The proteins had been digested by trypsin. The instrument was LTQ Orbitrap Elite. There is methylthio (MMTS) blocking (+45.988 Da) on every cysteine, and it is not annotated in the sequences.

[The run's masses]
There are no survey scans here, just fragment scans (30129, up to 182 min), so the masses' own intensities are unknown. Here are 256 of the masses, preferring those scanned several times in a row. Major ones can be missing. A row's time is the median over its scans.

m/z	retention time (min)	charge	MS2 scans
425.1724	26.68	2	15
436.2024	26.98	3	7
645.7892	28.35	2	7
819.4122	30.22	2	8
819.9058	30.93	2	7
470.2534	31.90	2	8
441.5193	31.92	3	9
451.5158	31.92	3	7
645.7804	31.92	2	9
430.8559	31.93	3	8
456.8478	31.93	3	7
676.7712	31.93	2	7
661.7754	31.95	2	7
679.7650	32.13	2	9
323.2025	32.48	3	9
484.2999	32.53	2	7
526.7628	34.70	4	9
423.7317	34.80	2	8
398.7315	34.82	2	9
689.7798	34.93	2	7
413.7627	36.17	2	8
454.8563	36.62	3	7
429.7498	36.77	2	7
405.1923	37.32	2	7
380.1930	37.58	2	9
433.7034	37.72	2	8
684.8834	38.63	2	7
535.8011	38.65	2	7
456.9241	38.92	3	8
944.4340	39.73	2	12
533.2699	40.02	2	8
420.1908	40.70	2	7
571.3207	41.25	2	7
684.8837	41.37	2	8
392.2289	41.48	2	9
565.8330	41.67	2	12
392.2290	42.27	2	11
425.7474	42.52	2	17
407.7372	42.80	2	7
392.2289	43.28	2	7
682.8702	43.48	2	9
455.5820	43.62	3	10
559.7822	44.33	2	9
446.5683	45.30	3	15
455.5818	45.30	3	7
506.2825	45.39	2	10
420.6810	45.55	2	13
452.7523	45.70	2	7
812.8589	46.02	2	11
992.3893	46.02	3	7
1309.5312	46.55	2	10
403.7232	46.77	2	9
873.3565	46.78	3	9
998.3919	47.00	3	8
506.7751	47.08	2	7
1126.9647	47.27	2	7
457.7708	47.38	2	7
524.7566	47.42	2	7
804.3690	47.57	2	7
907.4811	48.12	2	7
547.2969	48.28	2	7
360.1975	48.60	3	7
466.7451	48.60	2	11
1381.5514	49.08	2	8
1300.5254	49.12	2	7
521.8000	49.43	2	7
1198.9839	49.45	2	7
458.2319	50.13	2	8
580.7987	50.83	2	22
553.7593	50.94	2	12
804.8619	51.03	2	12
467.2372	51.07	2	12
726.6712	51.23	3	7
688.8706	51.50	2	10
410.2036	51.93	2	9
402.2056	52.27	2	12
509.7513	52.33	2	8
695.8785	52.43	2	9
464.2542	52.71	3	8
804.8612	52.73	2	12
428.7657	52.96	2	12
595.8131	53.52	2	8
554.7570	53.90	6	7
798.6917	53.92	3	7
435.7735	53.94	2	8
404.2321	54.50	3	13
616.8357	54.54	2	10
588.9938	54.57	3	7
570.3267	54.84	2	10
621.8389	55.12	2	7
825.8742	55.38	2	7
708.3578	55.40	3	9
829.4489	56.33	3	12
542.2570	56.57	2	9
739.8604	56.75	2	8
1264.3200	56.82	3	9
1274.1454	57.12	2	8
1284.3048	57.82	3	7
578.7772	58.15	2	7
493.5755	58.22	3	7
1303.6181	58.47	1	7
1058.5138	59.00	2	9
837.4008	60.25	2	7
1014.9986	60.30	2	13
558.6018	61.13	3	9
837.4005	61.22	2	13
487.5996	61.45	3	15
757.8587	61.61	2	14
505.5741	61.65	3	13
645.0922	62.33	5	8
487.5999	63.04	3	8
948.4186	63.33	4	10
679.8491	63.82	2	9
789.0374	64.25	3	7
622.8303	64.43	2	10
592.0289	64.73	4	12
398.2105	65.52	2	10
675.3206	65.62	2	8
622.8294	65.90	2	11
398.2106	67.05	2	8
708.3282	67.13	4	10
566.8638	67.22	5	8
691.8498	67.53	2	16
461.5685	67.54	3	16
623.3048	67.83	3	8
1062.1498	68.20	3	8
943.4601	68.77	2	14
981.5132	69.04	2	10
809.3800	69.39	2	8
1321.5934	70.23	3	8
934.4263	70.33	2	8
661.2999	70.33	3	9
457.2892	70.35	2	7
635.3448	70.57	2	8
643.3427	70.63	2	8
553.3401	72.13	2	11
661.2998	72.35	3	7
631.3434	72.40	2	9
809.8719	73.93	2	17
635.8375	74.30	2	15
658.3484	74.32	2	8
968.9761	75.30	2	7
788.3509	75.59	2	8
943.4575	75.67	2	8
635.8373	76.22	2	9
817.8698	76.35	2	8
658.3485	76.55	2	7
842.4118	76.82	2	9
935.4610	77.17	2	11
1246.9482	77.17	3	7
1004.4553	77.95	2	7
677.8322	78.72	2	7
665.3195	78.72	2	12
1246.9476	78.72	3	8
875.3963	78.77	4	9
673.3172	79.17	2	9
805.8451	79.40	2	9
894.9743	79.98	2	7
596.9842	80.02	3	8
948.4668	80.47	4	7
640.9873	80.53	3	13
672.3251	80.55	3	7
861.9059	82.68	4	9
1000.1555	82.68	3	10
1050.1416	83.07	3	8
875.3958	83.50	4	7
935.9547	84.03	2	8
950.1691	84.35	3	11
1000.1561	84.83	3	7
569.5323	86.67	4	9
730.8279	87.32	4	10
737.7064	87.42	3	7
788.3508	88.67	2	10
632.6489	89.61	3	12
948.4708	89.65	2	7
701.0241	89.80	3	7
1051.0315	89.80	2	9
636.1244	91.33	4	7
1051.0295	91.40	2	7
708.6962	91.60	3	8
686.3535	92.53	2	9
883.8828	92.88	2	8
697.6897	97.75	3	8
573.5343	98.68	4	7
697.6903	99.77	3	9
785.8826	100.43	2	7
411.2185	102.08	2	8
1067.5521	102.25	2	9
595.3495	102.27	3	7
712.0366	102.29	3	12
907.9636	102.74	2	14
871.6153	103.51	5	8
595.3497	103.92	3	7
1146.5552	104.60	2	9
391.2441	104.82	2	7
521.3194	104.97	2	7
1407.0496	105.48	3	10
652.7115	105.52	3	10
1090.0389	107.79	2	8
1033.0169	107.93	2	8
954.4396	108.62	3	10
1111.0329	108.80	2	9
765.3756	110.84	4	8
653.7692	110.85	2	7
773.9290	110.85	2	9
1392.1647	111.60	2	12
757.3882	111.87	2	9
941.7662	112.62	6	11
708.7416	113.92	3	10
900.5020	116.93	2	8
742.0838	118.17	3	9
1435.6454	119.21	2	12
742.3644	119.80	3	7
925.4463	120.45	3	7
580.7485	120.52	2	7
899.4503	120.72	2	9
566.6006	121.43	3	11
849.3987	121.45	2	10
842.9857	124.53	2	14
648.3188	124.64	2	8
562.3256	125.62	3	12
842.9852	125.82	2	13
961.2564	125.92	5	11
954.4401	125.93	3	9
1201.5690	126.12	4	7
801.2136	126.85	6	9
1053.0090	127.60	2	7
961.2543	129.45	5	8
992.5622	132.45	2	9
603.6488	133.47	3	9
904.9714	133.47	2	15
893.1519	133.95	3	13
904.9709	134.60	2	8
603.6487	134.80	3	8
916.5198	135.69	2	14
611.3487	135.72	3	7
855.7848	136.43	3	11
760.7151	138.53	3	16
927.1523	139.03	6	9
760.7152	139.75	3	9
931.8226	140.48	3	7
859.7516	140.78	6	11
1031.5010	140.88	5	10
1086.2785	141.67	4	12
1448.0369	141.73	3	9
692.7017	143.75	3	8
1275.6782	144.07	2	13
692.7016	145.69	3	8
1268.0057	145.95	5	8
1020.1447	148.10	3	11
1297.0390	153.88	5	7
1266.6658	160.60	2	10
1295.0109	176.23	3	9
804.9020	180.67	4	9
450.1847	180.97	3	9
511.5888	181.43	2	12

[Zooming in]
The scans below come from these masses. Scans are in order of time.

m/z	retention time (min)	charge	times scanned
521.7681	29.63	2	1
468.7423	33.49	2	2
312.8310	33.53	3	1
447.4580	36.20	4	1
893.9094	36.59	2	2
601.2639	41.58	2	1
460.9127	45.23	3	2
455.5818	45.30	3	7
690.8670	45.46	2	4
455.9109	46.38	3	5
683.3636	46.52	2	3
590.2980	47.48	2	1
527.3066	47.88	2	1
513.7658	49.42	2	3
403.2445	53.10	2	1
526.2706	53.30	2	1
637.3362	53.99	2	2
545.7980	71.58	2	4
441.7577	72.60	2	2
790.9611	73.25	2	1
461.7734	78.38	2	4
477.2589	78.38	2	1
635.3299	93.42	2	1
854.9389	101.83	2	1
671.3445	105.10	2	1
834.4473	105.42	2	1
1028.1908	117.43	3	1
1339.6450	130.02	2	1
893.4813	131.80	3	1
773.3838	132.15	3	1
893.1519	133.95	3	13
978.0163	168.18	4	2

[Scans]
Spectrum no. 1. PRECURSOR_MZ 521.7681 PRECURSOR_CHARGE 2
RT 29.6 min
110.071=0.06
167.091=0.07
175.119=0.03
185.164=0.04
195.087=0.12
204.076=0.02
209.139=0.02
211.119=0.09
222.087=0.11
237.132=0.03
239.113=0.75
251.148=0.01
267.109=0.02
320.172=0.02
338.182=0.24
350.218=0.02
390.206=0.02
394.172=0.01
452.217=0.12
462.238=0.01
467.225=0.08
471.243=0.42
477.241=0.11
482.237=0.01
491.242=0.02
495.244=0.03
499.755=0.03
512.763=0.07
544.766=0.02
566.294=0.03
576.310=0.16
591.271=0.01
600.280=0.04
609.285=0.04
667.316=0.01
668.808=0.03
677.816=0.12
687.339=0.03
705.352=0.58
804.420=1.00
Assigned peaks:
y1	175.119
y3	390.206
y4	477.241
y5	576.310
y6	705.352
y7	804.420
y8^2	471.243
b2	239.113
b3	338.182
b4	467.225
b5	566.294
y6-H2O	687.339
y8-H2O^2	462.238
b3-H2O	320.172
a2	211.119
parent-H2O^2	512.763
immonium H	110.071
Assignment: THVEVSSQR
Probability correct: 0.99

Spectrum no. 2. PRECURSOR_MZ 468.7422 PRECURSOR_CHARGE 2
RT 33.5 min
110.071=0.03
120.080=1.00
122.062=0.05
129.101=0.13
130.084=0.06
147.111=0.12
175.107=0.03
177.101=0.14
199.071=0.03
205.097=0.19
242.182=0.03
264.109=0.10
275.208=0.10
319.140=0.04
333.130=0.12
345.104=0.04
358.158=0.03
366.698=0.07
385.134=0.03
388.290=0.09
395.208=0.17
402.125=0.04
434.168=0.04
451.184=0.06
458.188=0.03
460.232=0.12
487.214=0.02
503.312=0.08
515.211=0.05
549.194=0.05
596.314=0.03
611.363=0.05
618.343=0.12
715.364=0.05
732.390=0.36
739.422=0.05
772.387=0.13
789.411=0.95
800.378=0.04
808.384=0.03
Assigned peaks:
y1	147.111
y2	275.208
y3	388.290
y5	618.343
y6	732.390
y6^2	366.698
y7	789.411
y7^2	395.208
b2	205.097
b3	319.140
b4	434.168
b5	549.194
y1-H2O	129.101
y1-NH3	130.084
y6-NH3	715.364
y7-NH3	772.387
a2	177.101
parent-NH3^2	460.232
internal NDD	345.104
internal GNDD	402.125
internal NDDL	458.188
immonium F	120.080
Assignment: FGNDDLKK
Probability correct: 0.99

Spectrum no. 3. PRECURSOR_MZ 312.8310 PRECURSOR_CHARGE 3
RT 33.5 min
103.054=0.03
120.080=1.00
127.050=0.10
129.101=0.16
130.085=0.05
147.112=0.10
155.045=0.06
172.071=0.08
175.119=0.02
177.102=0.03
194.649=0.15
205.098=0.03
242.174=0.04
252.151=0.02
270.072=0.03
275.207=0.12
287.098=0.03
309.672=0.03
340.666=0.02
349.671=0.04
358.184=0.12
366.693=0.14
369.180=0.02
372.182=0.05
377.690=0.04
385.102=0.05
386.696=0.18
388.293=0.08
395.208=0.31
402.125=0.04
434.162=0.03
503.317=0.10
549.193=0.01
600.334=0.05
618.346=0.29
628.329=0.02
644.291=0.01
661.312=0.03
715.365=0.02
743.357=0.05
The same neutral mass as scan 2, in a different charge state and at about the same time. The peaks in common include scan 2's b4, b5, y1, y2, y3, y5, y6^2 and y7^2.
Assigned peaks:
y1	147.112
y2	275.207
y3	388.293
y3^2	194.649
y4	503.317
y5	618.346
y5^2	309.672
y6^2	366.693
y7^2	395.208
b2	205.098
b4	434.162
b5	549.193
y1-H2O	129.101
y1-NH3	130.085
y5-H2O	600.334
y6-NH3	715.365
y6-NH3^2	358.184
y7-NH3^2	386.696
a2	177.102
internal GN	172.071
internal GND	287.098
internal GNDD	402.125
immonium F	120.080
Assignment: FGNDDLKK
Probability correct: 0.99

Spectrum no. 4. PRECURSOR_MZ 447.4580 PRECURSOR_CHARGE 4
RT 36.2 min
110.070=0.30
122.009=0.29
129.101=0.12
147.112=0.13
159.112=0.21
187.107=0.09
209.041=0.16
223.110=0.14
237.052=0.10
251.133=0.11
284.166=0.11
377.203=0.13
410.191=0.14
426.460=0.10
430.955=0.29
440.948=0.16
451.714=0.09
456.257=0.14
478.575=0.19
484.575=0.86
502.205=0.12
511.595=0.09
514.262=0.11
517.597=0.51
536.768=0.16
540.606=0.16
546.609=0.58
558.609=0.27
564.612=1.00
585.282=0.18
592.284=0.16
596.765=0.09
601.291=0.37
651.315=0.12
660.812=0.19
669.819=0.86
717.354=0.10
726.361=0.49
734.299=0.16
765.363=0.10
Assigned peaks:
y1	147.112
y3	377.203
y4	514.262
y5	651.315
y6	765.363
y7^2	451.714
y9^2	536.768
y10^2	601.291
y11^2	669.819
y12^2	726.361
y12^3	484.575
y13^3	517.597
y14^3	546.609
y1-H2O	129.101
y10-H2O^2	592.284
y11-H2O^2	660.812
y12-H2O^2	717.354
a1	122.009
a2	209.041
internal SV-CO	159.112
internal SV	187.107
immonium H	110.070
Assignment: CSVLHEGLHNHHTEK
Probability correct: 0.99

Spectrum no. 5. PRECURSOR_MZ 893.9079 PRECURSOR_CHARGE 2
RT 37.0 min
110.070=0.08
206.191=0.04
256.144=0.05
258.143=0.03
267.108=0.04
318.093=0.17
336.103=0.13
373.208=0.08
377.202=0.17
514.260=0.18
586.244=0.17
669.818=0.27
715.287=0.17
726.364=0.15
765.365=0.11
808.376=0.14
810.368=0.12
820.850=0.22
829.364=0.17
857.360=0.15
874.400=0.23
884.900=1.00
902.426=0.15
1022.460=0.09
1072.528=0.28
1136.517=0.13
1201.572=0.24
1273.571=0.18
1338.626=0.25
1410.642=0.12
The same neutral mass as scan 4, in a different charge state. The peaks in common include scan 4's y3, y4, y6, y11^2 and y12^2.
Assigned peaks:
y3	377.202
y4	514.260
y6	765.365
y7	902.426
y9	1072.528
y10	1201.572
y11	1338.626
y11^2	669.818
y12^2	726.364
b3	336.103
b5	586.244
b6	715.287
b9	1022.460
b10	1136.517
b11	1273.571
b12	1410.642
b14^2	820.850
y2-H2O	258.143
b3-H2O	318.093
parent-H2O^2	884.900
internal HE	267.108
immonium H	110.070
Assignment: CSVLHEGLHNHHTEK
Probability correct: 0.99

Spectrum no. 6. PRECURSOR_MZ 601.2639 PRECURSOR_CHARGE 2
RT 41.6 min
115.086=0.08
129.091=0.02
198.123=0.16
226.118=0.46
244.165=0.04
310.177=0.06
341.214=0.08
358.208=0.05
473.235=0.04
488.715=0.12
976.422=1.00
Assigned peaks:
y2	244.165
y3	358.208
y4	473.235
y9	976.422
y9^2	488.715
b2	226.118
a2	198.123
Assignment: PQPGTCVDNPK
Probability correct: 0.75

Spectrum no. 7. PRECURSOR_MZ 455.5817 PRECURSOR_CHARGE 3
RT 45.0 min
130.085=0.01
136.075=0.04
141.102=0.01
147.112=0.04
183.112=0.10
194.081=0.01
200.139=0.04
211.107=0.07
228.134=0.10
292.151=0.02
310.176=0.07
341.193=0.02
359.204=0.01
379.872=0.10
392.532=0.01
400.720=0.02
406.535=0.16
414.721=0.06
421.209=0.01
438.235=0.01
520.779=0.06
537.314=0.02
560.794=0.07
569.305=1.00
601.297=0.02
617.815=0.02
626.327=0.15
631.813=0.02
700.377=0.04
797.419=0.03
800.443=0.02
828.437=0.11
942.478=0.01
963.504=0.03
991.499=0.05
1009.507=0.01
Assigned peaks:
y1	147.112
y2	310.176
y3	438.235
y4	601.297
y6	797.419
y8^2	520.779
y9^2	569.305
y9^3	379.872
y10^2	626.327
b2	228.134
y1-NH3	130.085
y3-NH3	421.209
y9-NH3^2	560.794
y10-NH3^2	617.815
b2-NH3	211.107
a2	200.139
internal PSR	341.193
internal PSRPV	537.314
internal PSRPVY	700.377
immonium Y	136.075
Assignment: LNPSRPVYQYK
Probability correct: 0.99

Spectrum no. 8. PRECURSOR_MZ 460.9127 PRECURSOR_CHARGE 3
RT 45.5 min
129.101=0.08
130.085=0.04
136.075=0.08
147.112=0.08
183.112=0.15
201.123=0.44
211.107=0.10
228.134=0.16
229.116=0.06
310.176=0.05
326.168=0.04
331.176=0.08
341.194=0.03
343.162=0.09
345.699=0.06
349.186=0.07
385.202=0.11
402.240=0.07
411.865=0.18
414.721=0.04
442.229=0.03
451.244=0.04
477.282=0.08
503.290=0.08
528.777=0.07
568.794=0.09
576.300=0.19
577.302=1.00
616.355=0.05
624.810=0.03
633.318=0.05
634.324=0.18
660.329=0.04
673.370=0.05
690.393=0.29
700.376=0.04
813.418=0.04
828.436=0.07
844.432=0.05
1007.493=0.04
Compared with scan 7, the neutral mass is about 15.99 Da heavier. Shared peaks include scan 7's b2, y1 and y2. Moved by the same mass, divided by the ion's charge: scan 7's y6 to 813.418, y8^2 to 528.777, y9^2 to 577.302, y9^3 to 385.202, y10^2 to 634.324.
Assigned peaks:
y1	147.112
y2	310.176
y5	700.376
y6	813.418
y8^2	528.777
y9^2	577.302
y9^3	385.202
y10^2	634.324
b2	228.134
b6^2	341.194
y1-H2O	129.101
y1-NH3	130.085
y9-NH3^2	568.794
b2-NH3	211.107
immonium Y	136.075
Assignment: LNPSRP(ox)VYQYK
Probability correct: 0.85

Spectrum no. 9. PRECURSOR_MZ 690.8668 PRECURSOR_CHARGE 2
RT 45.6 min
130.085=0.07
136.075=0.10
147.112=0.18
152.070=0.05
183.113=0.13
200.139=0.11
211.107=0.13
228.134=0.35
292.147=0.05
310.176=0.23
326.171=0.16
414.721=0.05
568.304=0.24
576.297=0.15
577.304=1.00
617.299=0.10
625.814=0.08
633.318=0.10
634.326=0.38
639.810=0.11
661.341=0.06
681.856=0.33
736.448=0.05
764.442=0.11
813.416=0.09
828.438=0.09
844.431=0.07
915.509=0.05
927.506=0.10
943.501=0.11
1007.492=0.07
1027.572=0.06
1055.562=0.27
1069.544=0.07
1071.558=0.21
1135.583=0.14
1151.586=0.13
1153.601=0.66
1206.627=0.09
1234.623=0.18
The same neutral mass and time as scan 8, whose b2, y2, y6, y9^2 and y10^2 are here too. So it is probably the same peptide, although on its own this scan gives no match.
Assigned peaks: -
Assignment: none found

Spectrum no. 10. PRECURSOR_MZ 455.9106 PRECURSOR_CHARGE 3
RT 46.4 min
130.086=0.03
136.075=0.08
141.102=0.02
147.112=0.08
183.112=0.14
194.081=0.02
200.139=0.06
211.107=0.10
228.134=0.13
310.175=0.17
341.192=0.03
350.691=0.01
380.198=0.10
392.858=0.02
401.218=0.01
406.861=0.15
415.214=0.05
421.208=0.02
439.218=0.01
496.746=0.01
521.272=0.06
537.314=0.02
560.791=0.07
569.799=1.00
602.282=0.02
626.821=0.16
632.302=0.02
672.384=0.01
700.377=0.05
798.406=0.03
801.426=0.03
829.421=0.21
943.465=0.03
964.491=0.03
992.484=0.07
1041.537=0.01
Against scan 7, the neutral mass is about 0.99 Da heavier. The peaks in common include scan 7's b2, y1 and y2. Shifted by that mass, divided by the ion's charge: that scan's y3 to 439.218, y4 to 602.282, y6 to 798.406, y8^2 to 521.272, y9^2 to 569.799.
Assigned peaks:
y1	147.112
y2	310.175
y3	439.218
y4	602.282
y6	798.406
y8	1041.537
y8^2	521.272
y9^2	569.799
y10^2	626.821
b2	228.134
y1-NH3	130.086
y3-H2O	421.208
y9-H2O^2	560.791
b2-NH3	211.107
a2	200.139
internal PSR	341.192
internal PSRPV	537.314
internal PSRPVY	700.377
immonium Y	136.075
Assignment: LNPSRPVYQ(deam)YK
Probability correct: 0.99

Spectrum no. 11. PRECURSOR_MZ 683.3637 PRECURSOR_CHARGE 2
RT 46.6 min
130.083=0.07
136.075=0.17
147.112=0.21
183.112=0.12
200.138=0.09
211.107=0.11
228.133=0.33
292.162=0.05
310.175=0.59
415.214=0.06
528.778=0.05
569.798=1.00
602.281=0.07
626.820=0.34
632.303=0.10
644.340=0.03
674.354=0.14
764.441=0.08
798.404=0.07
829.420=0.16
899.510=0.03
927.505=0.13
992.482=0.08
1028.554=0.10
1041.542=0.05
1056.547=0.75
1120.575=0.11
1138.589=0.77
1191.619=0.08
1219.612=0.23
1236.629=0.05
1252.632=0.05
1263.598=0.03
The same neutral mass as scan 10, at another charge and at about the same time. The peaks in common include that scan's b2, y1, y2, y4, y6, y8, y9^2 and y10^2.
Assigned peaks:
y1	147.112
y2	310.175
y4	602.281
y6	798.404
y8	1041.542
y9	1138.589
y9^2	569.798
y10	1252.632
y10^2	626.820
b2	228.133
b7	764.441
b8	927.505
b9	1056.547
b9^2	528.778
b10	1219.612
y9-H2O	1120.575
b2-NH3	211.107
a2	200.138
a8	899.510
a9	1028.554
a10	1191.619
parent-H2O^2	674.354
immonium Y	136.075
Assignment: LNPSRPVYQ(deam)YK
Probability correct: 0.99

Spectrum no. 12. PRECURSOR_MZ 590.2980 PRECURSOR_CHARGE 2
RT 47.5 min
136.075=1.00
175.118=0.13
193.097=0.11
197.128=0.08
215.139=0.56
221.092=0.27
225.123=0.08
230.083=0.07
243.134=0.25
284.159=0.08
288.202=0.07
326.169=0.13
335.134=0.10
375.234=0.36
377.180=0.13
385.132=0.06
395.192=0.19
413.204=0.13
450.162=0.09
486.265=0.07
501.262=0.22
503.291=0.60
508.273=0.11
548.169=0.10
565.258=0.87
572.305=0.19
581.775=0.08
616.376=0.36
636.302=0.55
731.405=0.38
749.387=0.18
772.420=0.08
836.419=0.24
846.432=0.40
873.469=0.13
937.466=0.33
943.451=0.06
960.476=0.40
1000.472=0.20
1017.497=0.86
Assigned peaks:
y6	636.302
y7	749.387
y8	836.419
y9	937.466
b2	243.134
y6-CH4SO	572.305
y8-CH4SO	772.420
y9-CH4SO	873.469
b2-H2O	225.123
b3-H2O	326.169
b4-H2O	413.204
a2	215.139
Assignment: ELTSLAPSSM(ox)K
Probability correct: 0.99
Probably co-isolated: YGNDDIQSIR, 2+, precursor 590.78. Ions: y1 175.118, b2 221.092, y2 288.202, b3 335.134, y3 375.234, b4 450.162, y4 503.291, y5 616.376, y6 731.405, y7 846.432, y8 960.476, y9 1017.497

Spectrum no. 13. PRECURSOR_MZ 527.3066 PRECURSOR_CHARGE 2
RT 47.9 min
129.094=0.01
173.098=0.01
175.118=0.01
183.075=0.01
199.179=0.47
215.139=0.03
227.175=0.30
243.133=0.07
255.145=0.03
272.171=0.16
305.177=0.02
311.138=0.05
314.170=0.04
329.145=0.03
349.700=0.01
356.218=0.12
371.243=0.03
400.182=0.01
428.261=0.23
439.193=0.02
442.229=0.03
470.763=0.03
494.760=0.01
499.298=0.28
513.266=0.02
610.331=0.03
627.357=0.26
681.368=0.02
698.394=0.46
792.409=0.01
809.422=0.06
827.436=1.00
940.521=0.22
Assigned peaks:
y1	175.118
y2	272.171
y3	371.243
y4	428.261
y5	499.298
y6	627.357
y7	698.394
y7^2	349.700
y8	827.436
y9	940.521
y9^2	470.763
b2	227.175
b3	356.218
y2-NH3	255.145
y6-NH3	610.331
y7-NH3	681.368
y8-H2O	809.422
a2	199.179
internal LE-CO	215.139
internal LE	243.133
internal LEA	314.170
internal EAQ	329.145
internal EAQA	400.182
internal LEAQ	442.229
Assignment: ILEAQAGVPR
Probability correct: 0.99

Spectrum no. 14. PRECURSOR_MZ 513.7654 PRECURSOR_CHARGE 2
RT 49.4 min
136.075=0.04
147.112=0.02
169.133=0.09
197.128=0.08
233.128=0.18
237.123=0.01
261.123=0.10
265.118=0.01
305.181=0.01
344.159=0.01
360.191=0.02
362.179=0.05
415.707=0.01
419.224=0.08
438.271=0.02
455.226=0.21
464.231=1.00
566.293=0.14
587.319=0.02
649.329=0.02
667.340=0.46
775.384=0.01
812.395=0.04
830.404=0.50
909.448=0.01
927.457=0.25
Assigned peaks:
y1	147.112
y3	305.181
y5	419.224
y6	566.293
y7	667.340
y8	830.404
y8^2	415.707
y9	927.457
y9^2	464.231
b2	197.128
b3	360.191
y7-H2O	649.329
y8-H2O	812.395
y9-H2O	909.448
y9-H2O^2	455.226
a2	169.133
internal PY-CO	233.128
internal YT-CO	237.123
internal PY	261.123
internal YT	265.118
immonium Y	136.075
Assignment: VPYTFGGGTK
Probability correct: 0.99

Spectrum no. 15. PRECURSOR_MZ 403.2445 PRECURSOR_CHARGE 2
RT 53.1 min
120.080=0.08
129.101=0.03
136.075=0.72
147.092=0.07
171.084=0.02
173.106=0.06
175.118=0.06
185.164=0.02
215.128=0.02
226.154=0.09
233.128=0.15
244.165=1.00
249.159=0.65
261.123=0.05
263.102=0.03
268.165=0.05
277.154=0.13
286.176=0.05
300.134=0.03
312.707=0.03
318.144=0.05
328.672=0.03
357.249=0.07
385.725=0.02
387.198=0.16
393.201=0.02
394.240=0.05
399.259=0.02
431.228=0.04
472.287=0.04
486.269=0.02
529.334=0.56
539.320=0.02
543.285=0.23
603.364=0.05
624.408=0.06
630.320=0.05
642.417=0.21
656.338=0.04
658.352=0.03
Assigned peaks:
y2	244.165
y3	357.249
y5	529.334
y6	642.417
b2	277.154
y1-H2O	129.101
y2-H2O	226.154
y6-H2O	624.408
y6-H2O^2	312.707
b4-H2O	431.228
a2	249.159
parent-H2O^2	394.240
internal LTA-H2O	268.165
internal LTA	286.176
internal LTAI	399.259
immonium Y	136.075
Assignment: YLTAIPK
Probability correct: 0.85
Probably co-isolated: YPGVPDR, 2+, precursor 402.21. Ions: y1 175.118, b2 261.123, b3 318.144, y3 387.198, y4 486.269, y5 543.285

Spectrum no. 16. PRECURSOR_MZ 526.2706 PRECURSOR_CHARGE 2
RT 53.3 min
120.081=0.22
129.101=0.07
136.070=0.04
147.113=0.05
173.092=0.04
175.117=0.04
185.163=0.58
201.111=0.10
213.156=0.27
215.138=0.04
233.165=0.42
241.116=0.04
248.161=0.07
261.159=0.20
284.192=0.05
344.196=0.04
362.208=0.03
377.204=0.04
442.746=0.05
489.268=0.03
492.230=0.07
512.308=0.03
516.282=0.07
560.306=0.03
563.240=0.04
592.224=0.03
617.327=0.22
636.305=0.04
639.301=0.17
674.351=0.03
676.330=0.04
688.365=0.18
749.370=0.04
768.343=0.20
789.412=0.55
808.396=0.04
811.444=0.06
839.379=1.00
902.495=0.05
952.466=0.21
Assigned peaks:
y1	147.113
y2	248.161
y3	377.204
y4	492.230
y5	639.301
y6	768.343
y7	839.379
y8	952.466
b2	213.156
b5	560.306
y1-H2O	129.101
a2	185.163
immonium F	120.081
Assignment: VLAEFDETK
Probability correct: 0.99

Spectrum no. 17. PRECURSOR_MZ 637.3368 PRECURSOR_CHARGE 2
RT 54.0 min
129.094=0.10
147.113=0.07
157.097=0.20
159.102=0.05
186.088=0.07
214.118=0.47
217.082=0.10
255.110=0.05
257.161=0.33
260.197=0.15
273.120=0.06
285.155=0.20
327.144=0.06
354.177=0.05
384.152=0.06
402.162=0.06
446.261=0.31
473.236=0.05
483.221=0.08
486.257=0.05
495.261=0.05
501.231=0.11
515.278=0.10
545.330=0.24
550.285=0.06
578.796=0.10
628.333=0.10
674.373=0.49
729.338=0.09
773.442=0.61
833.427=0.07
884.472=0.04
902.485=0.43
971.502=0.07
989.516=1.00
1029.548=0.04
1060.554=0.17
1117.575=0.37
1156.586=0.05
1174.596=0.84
Assigned peaks:
y1	147.113
y2	260.197
y4	446.261
y5	545.330
y6	674.373
y7	773.442
y8	902.485
y9	989.516
y9^2	495.261
y10	1060.554
y11	1117.575
y12	1174.596
b2	157.097
b3	214.118
b4	285.155
b6	501.231
b8	729.338
y8-H2O	884.472
y9-H2O	971.502
y9-H2O^2	486.257
y11-H2O^2	550.285
y12-H2O	1156.586
y12-H2O^2	578.796
b5-H2O	354.177
b6-H2O	483.221
a4	257.161
a6	473.236
parent-H2O^2	628.333
internal GGA	186.088
internal SE	217.082
internal GGAS	273.120
Assignment: VGGASEVEVGEIK
Probability correct: 0.99

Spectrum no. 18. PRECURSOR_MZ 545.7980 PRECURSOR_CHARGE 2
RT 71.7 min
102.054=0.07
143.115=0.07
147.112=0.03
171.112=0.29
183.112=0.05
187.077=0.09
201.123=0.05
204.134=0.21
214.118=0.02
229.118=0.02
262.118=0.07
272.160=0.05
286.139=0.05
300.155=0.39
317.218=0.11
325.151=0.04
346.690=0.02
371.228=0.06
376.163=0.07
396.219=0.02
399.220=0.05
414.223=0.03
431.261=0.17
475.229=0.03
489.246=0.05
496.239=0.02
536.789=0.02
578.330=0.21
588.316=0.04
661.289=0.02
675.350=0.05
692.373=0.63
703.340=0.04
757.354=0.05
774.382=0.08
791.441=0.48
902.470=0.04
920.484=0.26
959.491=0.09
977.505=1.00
Assigned peaks:
y1	147.112
y2	204.134
y3	317.218
y4	431.261
y5	578.330
y6	692.373
y6^2	346.690
y7	791.441
y7^2	396.219
y8	920.484
y9	977.505
b2	171.112
b3	300.155
b4	399.220
b7	774.382
y6-NH3	675.350
y8-H2O	902.470
y9-H2O	959.491
b5-NH3	496.239
b7-NH3	757.354
a2	143.115
a3	272.160
a4	371.228
parent-H2O^2	536.789
internal EV-CO	201.123
internal VN	214.118
internal EV	229.118
internal NF	262.118
internal GEV	286.139
internal NFN	376.163
internal VNFN	475.229
internal NFNI	489.246
immonium E	102.054
Assignment: LGEVNFNIGK
Probability correct: 0.99

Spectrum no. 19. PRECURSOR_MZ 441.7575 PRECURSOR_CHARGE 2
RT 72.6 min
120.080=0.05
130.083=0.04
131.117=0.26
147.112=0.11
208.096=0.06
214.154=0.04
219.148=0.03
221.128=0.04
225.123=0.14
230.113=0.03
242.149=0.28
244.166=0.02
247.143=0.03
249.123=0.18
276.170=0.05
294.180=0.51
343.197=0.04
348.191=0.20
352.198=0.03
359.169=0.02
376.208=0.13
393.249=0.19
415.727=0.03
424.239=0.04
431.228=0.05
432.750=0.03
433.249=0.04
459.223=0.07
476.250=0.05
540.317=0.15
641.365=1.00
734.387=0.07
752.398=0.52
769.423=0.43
Assigned peaks:
y1	147.112
y2	294.180
y3	393.249
y4	540.317
y5	641.365
y6	769.423
b2	242.149
b3	343.197
y2-H2O	276.170
y6-NH3	752.398
y6-H2O^2	376.208
b2-NH3	225.123
a2	214.154
parent-H2O^2	432.750
internal FV-CO	219.148
internal TF-CO	221.128
internal QT	230.113
internal FV	247.143
internal TF	249.123
internal TFV	348.191
internal QTFV	476.250
immonium F	120.080
parent-H2O^2 isotope	433.249
Assignment: LQTFVFK
Probability correct: 0.99

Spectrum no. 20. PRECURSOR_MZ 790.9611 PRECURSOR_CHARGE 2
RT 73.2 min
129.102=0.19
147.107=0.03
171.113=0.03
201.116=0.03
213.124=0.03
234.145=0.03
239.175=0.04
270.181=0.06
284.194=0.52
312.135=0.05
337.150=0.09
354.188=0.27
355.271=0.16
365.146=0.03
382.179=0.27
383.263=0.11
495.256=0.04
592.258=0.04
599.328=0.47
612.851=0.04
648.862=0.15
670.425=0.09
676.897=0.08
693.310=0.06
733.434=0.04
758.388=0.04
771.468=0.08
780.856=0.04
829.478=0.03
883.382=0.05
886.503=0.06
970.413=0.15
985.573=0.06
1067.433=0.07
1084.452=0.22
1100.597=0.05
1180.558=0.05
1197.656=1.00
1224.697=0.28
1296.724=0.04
Assigned peaks:
y10	1100.597
y11	1197.656
y11^2	599.328
y12	1296.724
y12^2	648.862
b2	171.113
b3	284.194
b4	383.263
y1-H2O	129.102
a4	355.271
internal GIV	270.181
Assignment: LGIVPEVDTPAVNKK at M+1
Probability correct: 0.65

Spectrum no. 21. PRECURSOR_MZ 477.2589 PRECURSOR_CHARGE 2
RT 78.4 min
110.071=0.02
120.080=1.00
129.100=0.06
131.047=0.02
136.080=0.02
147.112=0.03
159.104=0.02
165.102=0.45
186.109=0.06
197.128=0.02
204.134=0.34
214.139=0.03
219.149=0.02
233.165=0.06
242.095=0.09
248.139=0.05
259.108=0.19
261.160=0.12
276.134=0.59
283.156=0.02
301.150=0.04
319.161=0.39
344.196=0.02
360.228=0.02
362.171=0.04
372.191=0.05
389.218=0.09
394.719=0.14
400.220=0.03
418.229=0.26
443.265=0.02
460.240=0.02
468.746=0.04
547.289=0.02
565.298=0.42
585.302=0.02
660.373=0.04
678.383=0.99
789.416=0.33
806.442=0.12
Assigned peaks:
y1	147.112
y2	204.134
y3	319.161
y4	418.229
y5	565.298
y5^2	283.156
y6	678.383
y7	806.442
b2	276.134
b3	389.218
y3-H2O	301.150
y4-H2O	400.220
y5-H2O	547.289
y6-H2O	660.373
y7-NH3	789.416
y7-H2O^2	394.719
b2-NH3	259.108
b3-NH3	372.191
a2	248.139
parent-NH3^2	468.746
internal LF-CO	233.165
internal LF	261.160
internal LFV	360.228
internal FVD	362.171
immonium F	120.080
Assignment: FQLFVDGK
Probability correct: 0.99

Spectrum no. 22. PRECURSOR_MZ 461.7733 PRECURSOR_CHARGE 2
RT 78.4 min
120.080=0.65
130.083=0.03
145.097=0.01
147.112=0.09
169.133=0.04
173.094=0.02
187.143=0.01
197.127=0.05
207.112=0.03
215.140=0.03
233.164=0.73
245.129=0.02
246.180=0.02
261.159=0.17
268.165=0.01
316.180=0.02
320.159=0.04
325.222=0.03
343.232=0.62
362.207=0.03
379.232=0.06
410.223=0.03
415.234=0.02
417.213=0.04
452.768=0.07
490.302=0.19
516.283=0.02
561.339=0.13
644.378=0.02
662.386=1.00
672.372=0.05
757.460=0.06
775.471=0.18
Assigned peaks:
y1	147.112
y2	246.180
y3	343.232
y4	490.302
y5	561.339
y6	662.386
y7	775.471
b2	261.159
b3	362.207
y3-H2O	325.222
y6-H2O	644.378
y7-H2O	757.460
y7-H2O^2	379.232
b4-H2O	415.234
a2	233.164
parent-H2O^2	452.768
internal TA-CO	145.097
internal PV-CO	169.133
internal TA	173.094
internal LT-CO	187.143
internal PV	197.127
internal LT	215.140
internal FP	245.129
internal TAF	320.159
internal TAFP	417.213
immonium F	120.080
Assignment: FLTAFPVK
Probability correct: 0.99

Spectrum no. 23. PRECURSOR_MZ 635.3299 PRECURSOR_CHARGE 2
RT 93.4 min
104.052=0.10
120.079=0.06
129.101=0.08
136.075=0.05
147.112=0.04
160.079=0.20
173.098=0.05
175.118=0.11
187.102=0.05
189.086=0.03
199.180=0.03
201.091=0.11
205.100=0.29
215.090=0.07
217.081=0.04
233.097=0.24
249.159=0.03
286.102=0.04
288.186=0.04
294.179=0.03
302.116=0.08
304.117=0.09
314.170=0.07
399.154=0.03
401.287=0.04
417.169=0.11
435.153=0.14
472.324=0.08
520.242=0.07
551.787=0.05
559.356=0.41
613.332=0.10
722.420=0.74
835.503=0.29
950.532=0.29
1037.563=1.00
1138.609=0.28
Assigned peaks:
y1	175.118
y3	401.287
y4	472.324
y5	559.356
y6	722.420
y7	835.503
y8	950.532
y9	1037.563
y10	1138.609
b2	233.097
b4	435.153
b3-H2O	302.116
a2	205.100
internal TS	189.086
immonium M	104.052
immonium Y	136.075
Assignment: MTSDLYSALLR
Probability correct: 0.99

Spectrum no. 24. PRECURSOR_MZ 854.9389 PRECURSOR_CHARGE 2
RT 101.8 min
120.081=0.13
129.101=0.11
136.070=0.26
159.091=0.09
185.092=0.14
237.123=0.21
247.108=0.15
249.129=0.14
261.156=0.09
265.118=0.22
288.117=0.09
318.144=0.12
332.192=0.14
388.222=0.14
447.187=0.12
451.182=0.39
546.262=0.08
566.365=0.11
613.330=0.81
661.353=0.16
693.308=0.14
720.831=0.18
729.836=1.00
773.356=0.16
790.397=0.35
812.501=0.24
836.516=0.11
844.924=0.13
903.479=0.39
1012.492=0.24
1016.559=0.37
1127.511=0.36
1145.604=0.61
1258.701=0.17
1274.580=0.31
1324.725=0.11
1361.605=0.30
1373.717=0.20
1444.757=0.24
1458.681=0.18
Assigned peaks:
y2	261.156
y3	332.192
y6	661.353
y7	790.397
y8	903.479
y9	1016.559
y10	1145.604
y12	1373.717
y13	1444.757
b2	265.118
b4	451.182
b6	693.308
y1-H2O	129.101
b2-H2O	247.108
b3-H2O	318.144
a2	237.123
internal TAD	288.117
Assignment: YTADIELLETDIANK
Probability correct: 0.99

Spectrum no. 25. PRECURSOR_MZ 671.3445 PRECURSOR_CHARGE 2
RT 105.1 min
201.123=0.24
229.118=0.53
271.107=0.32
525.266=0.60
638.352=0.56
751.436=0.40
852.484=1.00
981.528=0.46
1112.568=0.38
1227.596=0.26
Assigned peaks:
y4	525.266
y5	638.352
y6	751.436
y7	852.484
y8	981.528
y9	1112.568
y10	1227.596
b2	229.118
a2	201.123
Assignment: LDMETLLSQYK at M+1
Probability correct: 0.99

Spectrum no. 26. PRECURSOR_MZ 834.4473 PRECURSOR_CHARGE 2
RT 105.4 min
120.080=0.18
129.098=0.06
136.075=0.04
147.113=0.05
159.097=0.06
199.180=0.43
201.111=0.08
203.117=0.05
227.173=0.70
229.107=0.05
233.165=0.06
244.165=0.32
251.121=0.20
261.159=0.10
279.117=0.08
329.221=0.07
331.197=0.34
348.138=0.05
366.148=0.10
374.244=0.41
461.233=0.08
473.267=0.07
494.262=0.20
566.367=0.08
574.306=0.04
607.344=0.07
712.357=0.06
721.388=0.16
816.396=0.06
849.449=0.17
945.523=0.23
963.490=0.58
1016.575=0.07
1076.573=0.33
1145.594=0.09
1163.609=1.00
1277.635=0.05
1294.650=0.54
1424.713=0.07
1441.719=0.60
Assigned peaks:
y1	147.113
y2	244.165
y3	331.197
y4	494.262
y5	607.344
y6	721.388
y7	849.449
y8	963.490
y9	1076.573
y10	1163.609
y11	1294.650
y12	1441.719
b2	227.173
b3	374.244
b12	1424.713
y10-H2O	1145.594
y12-H2O^2	712.357
b5-H2O	574.306
a2	199.180
internal LF-CO	233.165
internal FM-CO	251.121
internal LF	261.159
internal FM	279.117
internal FMS-H2O	348.138
internal FMS	366.148
immonium F	120.080
immonium Y	136.075
Assignment: ILFMSLNQNIYSPK
Probability correct: 0.99

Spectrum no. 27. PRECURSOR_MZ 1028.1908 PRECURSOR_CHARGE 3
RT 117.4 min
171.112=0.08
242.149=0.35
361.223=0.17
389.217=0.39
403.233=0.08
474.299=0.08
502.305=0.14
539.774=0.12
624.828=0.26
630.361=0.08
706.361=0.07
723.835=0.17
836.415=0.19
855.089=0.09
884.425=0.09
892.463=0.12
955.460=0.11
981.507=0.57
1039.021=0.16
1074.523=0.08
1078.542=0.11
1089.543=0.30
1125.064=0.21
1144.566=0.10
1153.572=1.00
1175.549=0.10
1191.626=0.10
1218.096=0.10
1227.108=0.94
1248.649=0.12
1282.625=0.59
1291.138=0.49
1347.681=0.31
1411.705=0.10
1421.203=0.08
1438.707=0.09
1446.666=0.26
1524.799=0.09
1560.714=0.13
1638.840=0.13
Assigned peaks:
y7	836.415
y9	1074.523
y12	1438.707
y17^2	981.507
y18^2	1039.021
y19^2	1089.543
y20^2	1125.064
y21^2	1153.572
y22^2	1227.108
y23^2	1291.138
y24^2	1347.681
y25^2	1421.203
b2	171.112
b3	242.149
b4	389.217
b5	502.305
b6	630.361
y8-H2O	955.460
y21-H2O^2	1144.566
y22-H2O^2	1218.096
y23-NH3^2	1282.625
a4	361.223
Assignment: AVAFIQFGATDPIDVVHQVTHPDNTYVK
Probability correct: 0.90

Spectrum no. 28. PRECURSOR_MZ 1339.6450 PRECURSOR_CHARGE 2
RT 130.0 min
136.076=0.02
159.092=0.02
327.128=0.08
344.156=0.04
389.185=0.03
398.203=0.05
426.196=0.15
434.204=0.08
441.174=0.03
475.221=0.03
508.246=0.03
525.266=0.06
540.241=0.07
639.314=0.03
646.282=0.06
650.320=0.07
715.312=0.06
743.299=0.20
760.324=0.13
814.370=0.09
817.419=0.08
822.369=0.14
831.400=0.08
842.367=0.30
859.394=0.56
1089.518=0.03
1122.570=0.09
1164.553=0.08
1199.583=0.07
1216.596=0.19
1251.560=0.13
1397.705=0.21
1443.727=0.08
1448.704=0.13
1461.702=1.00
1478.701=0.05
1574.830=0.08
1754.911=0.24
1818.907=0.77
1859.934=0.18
Assigned peaks:
y5	650.320
y7	822.369
y11	1251.560
y13	1461.702
y16	1818.907
y20^2	1122.570
b4	434.204
b6	646.282
b7	760.324
b8	859.394
b11	1216.596
y9-H2O	1089.518
y13-CH4SO	1397.705
y16-CH4SO	1754.911
b7-NH3	743.299
b8-NH3	842.367
b11-NH3	1199.583
a8	831.400
internal NPD	327.128
internal PDNV	426.196
internal NPDN	441.174
immonium Y	136.076
immonium W	159.092
Assignment: VGYNPDNVPFIPISGWVGDNM(ox)LEK at M+1
Probability correct: 0.90

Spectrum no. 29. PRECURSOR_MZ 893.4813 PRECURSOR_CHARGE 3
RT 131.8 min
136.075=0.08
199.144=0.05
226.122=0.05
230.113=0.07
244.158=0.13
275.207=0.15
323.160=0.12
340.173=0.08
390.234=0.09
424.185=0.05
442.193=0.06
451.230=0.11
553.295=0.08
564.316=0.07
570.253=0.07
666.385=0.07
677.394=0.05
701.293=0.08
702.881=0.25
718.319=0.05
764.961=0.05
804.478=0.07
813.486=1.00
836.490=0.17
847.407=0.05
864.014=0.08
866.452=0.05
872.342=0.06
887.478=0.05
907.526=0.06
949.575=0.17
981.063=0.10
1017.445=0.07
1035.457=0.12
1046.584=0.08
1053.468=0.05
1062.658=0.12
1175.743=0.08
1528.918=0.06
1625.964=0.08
Assigned peaks:
y2	275.207
y3	390.234
y4	553.295
y5	666.385
y7	836.490
y8	949.575
y9	1062.658
y10	1175.743
y13	1528.918
y13^2	764.961
y14	1625.964
y14^2	813.486
y15^2	864.014
y16^2	907.526
y17^2	981.063
y18^2	1046.584
b2	230.113
b6	718.319
b9	1053.468
b4-NH3	442.193
b5-NH3	570.253
b6-NH3	701.293
b9-H2O	1035.457
parent-H2O^3	887.478
internal PPQQ	451.230
internal PPQQL	564.316
immonium Y	136.075
Assignment: QTQTQMFSTPPQQLILGIIYN(deam)KK
Probability correct: 0.99

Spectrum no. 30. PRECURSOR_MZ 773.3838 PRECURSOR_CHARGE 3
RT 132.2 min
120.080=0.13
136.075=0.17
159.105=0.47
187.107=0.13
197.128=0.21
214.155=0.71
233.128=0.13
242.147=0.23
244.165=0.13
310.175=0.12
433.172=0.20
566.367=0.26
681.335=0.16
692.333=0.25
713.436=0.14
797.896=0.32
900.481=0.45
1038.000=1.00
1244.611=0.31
Assigned peaks:
y2	310.175
y5	681.335
y9	1244.611
y17^2	1038.000
y17^3	692.333
b2	242.147
a2	214.155
internal PYGD	433.172
immonium F	120.080
immonium Y	136.075
Assignment: QIPYGDIEGVWTYIHFSYK at M+2
Probability correct: 0.60

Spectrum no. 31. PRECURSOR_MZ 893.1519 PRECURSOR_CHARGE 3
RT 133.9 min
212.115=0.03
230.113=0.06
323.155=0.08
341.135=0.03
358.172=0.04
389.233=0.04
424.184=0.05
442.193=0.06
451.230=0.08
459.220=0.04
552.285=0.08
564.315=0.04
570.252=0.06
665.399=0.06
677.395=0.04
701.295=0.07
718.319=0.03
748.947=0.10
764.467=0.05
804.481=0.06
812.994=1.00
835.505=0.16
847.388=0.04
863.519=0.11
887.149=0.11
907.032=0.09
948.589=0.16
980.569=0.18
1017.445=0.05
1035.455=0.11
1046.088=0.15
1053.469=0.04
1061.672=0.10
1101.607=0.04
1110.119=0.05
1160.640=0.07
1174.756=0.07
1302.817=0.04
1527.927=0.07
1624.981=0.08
Against scan 29, the neutral mass is about 0.99 Da lighter. The peaks in common include scan 29's b2, b6 and b9. Shifted by that mass: scan 29's y5 to 665.399, y7 to 835.505, y8 to 948.589, y9 to 1061.672, y10 to 1174.756.
Assigned peaks:
y5	665.399
y7	835.505
y8	948.589
y9	1061.672
y10	1174.756
y11	1302.817
y13	1527.927
y13^2	764.467
y14	1624.981
y14^2	812.994
y15^2	863.519
y16^2	907.032
y17^2	980.569
y18^2	1046.088
y19^2	1110.119
y20^2	1160.640
b2	230.113
b3	358.172
b4	459.220
b6	718.319
b9	1053.469
y14-NH3^2	804.481
y19-NH3^2	1101.607
b4-NH3	442.193
b5-NH3	570.252
b6-NH3	701.295
b9-H2O	1035.455
parent-H2O^3	887.149
internal PPQQ	451.230
internal PPQQL	564.315
internal PPQQLI	677.395
Assignment: QTQTQMFSTPPQQLILGIIYNKK
Probability correct: 0.99

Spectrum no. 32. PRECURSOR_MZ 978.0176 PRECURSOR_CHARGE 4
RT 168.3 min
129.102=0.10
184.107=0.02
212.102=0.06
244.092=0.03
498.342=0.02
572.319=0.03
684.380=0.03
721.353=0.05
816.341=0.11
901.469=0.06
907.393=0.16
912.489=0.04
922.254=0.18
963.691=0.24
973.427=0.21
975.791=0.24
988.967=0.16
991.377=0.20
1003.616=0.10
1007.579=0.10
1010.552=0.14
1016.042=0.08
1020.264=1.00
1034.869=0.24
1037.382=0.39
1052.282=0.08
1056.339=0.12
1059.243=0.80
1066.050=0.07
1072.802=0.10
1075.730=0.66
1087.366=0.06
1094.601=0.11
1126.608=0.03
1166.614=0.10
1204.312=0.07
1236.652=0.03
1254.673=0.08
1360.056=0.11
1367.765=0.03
Assigned peaks: -
Assignment: none found

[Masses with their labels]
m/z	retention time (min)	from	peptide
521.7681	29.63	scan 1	THVEVSSQR
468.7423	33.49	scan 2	FGNDDLKK
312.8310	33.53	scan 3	FGNDDLKK
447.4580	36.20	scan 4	CSVLHEGLHNHHTEK
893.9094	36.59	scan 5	CSVLHEGLHNHHTEK
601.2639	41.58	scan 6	PQPGTCVDNPK (uncertain)
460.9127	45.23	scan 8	LNPSRP(ox)VYQYK
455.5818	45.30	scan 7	LNPSRPVYQYK
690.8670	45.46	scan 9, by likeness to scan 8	LNPSRP(ox)VYQYK
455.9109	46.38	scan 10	LNPSRPVYQ(deam)YK
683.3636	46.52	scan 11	LNPSRPVYQ(deam)YK
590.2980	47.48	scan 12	ELTSLAPSSM(ox)K
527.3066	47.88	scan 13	ILEAQAGVPR
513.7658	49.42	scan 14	VPYTFGGGTK
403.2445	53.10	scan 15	YLTAIPK
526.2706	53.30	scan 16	VLAEFDETK
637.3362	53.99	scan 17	VGGASEVEVGEIK
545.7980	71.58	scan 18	LGEVNFNIGK
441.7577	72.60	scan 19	LQTFVFK
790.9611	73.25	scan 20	LGIVPEVDTPAVNKK at M+1 (uncertain)
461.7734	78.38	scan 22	FLTAFPVK
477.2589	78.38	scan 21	FQLFVDGK
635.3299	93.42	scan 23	MTSDLYSALLR
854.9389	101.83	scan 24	YTADIELLETDIANK
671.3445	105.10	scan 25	LDMETLLSQYK at M+1
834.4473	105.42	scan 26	ILFMSLNQNIYSPK
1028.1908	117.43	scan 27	AVAFIQFGATDPIDVVHQVTHPDNTYVK
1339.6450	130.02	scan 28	VGYNPDNVPFIPISGWVGDNM(ox)LEK at M+1
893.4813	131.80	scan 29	QTQTQMFSTPPQQLILGIIYN(deam)KK
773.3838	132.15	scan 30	QIPYGDIEGVWTYIHFSYK at M+2 (uncertain)
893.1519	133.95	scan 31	QTQTQMFSTPPQQLILGIIYNKK
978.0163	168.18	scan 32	unassigned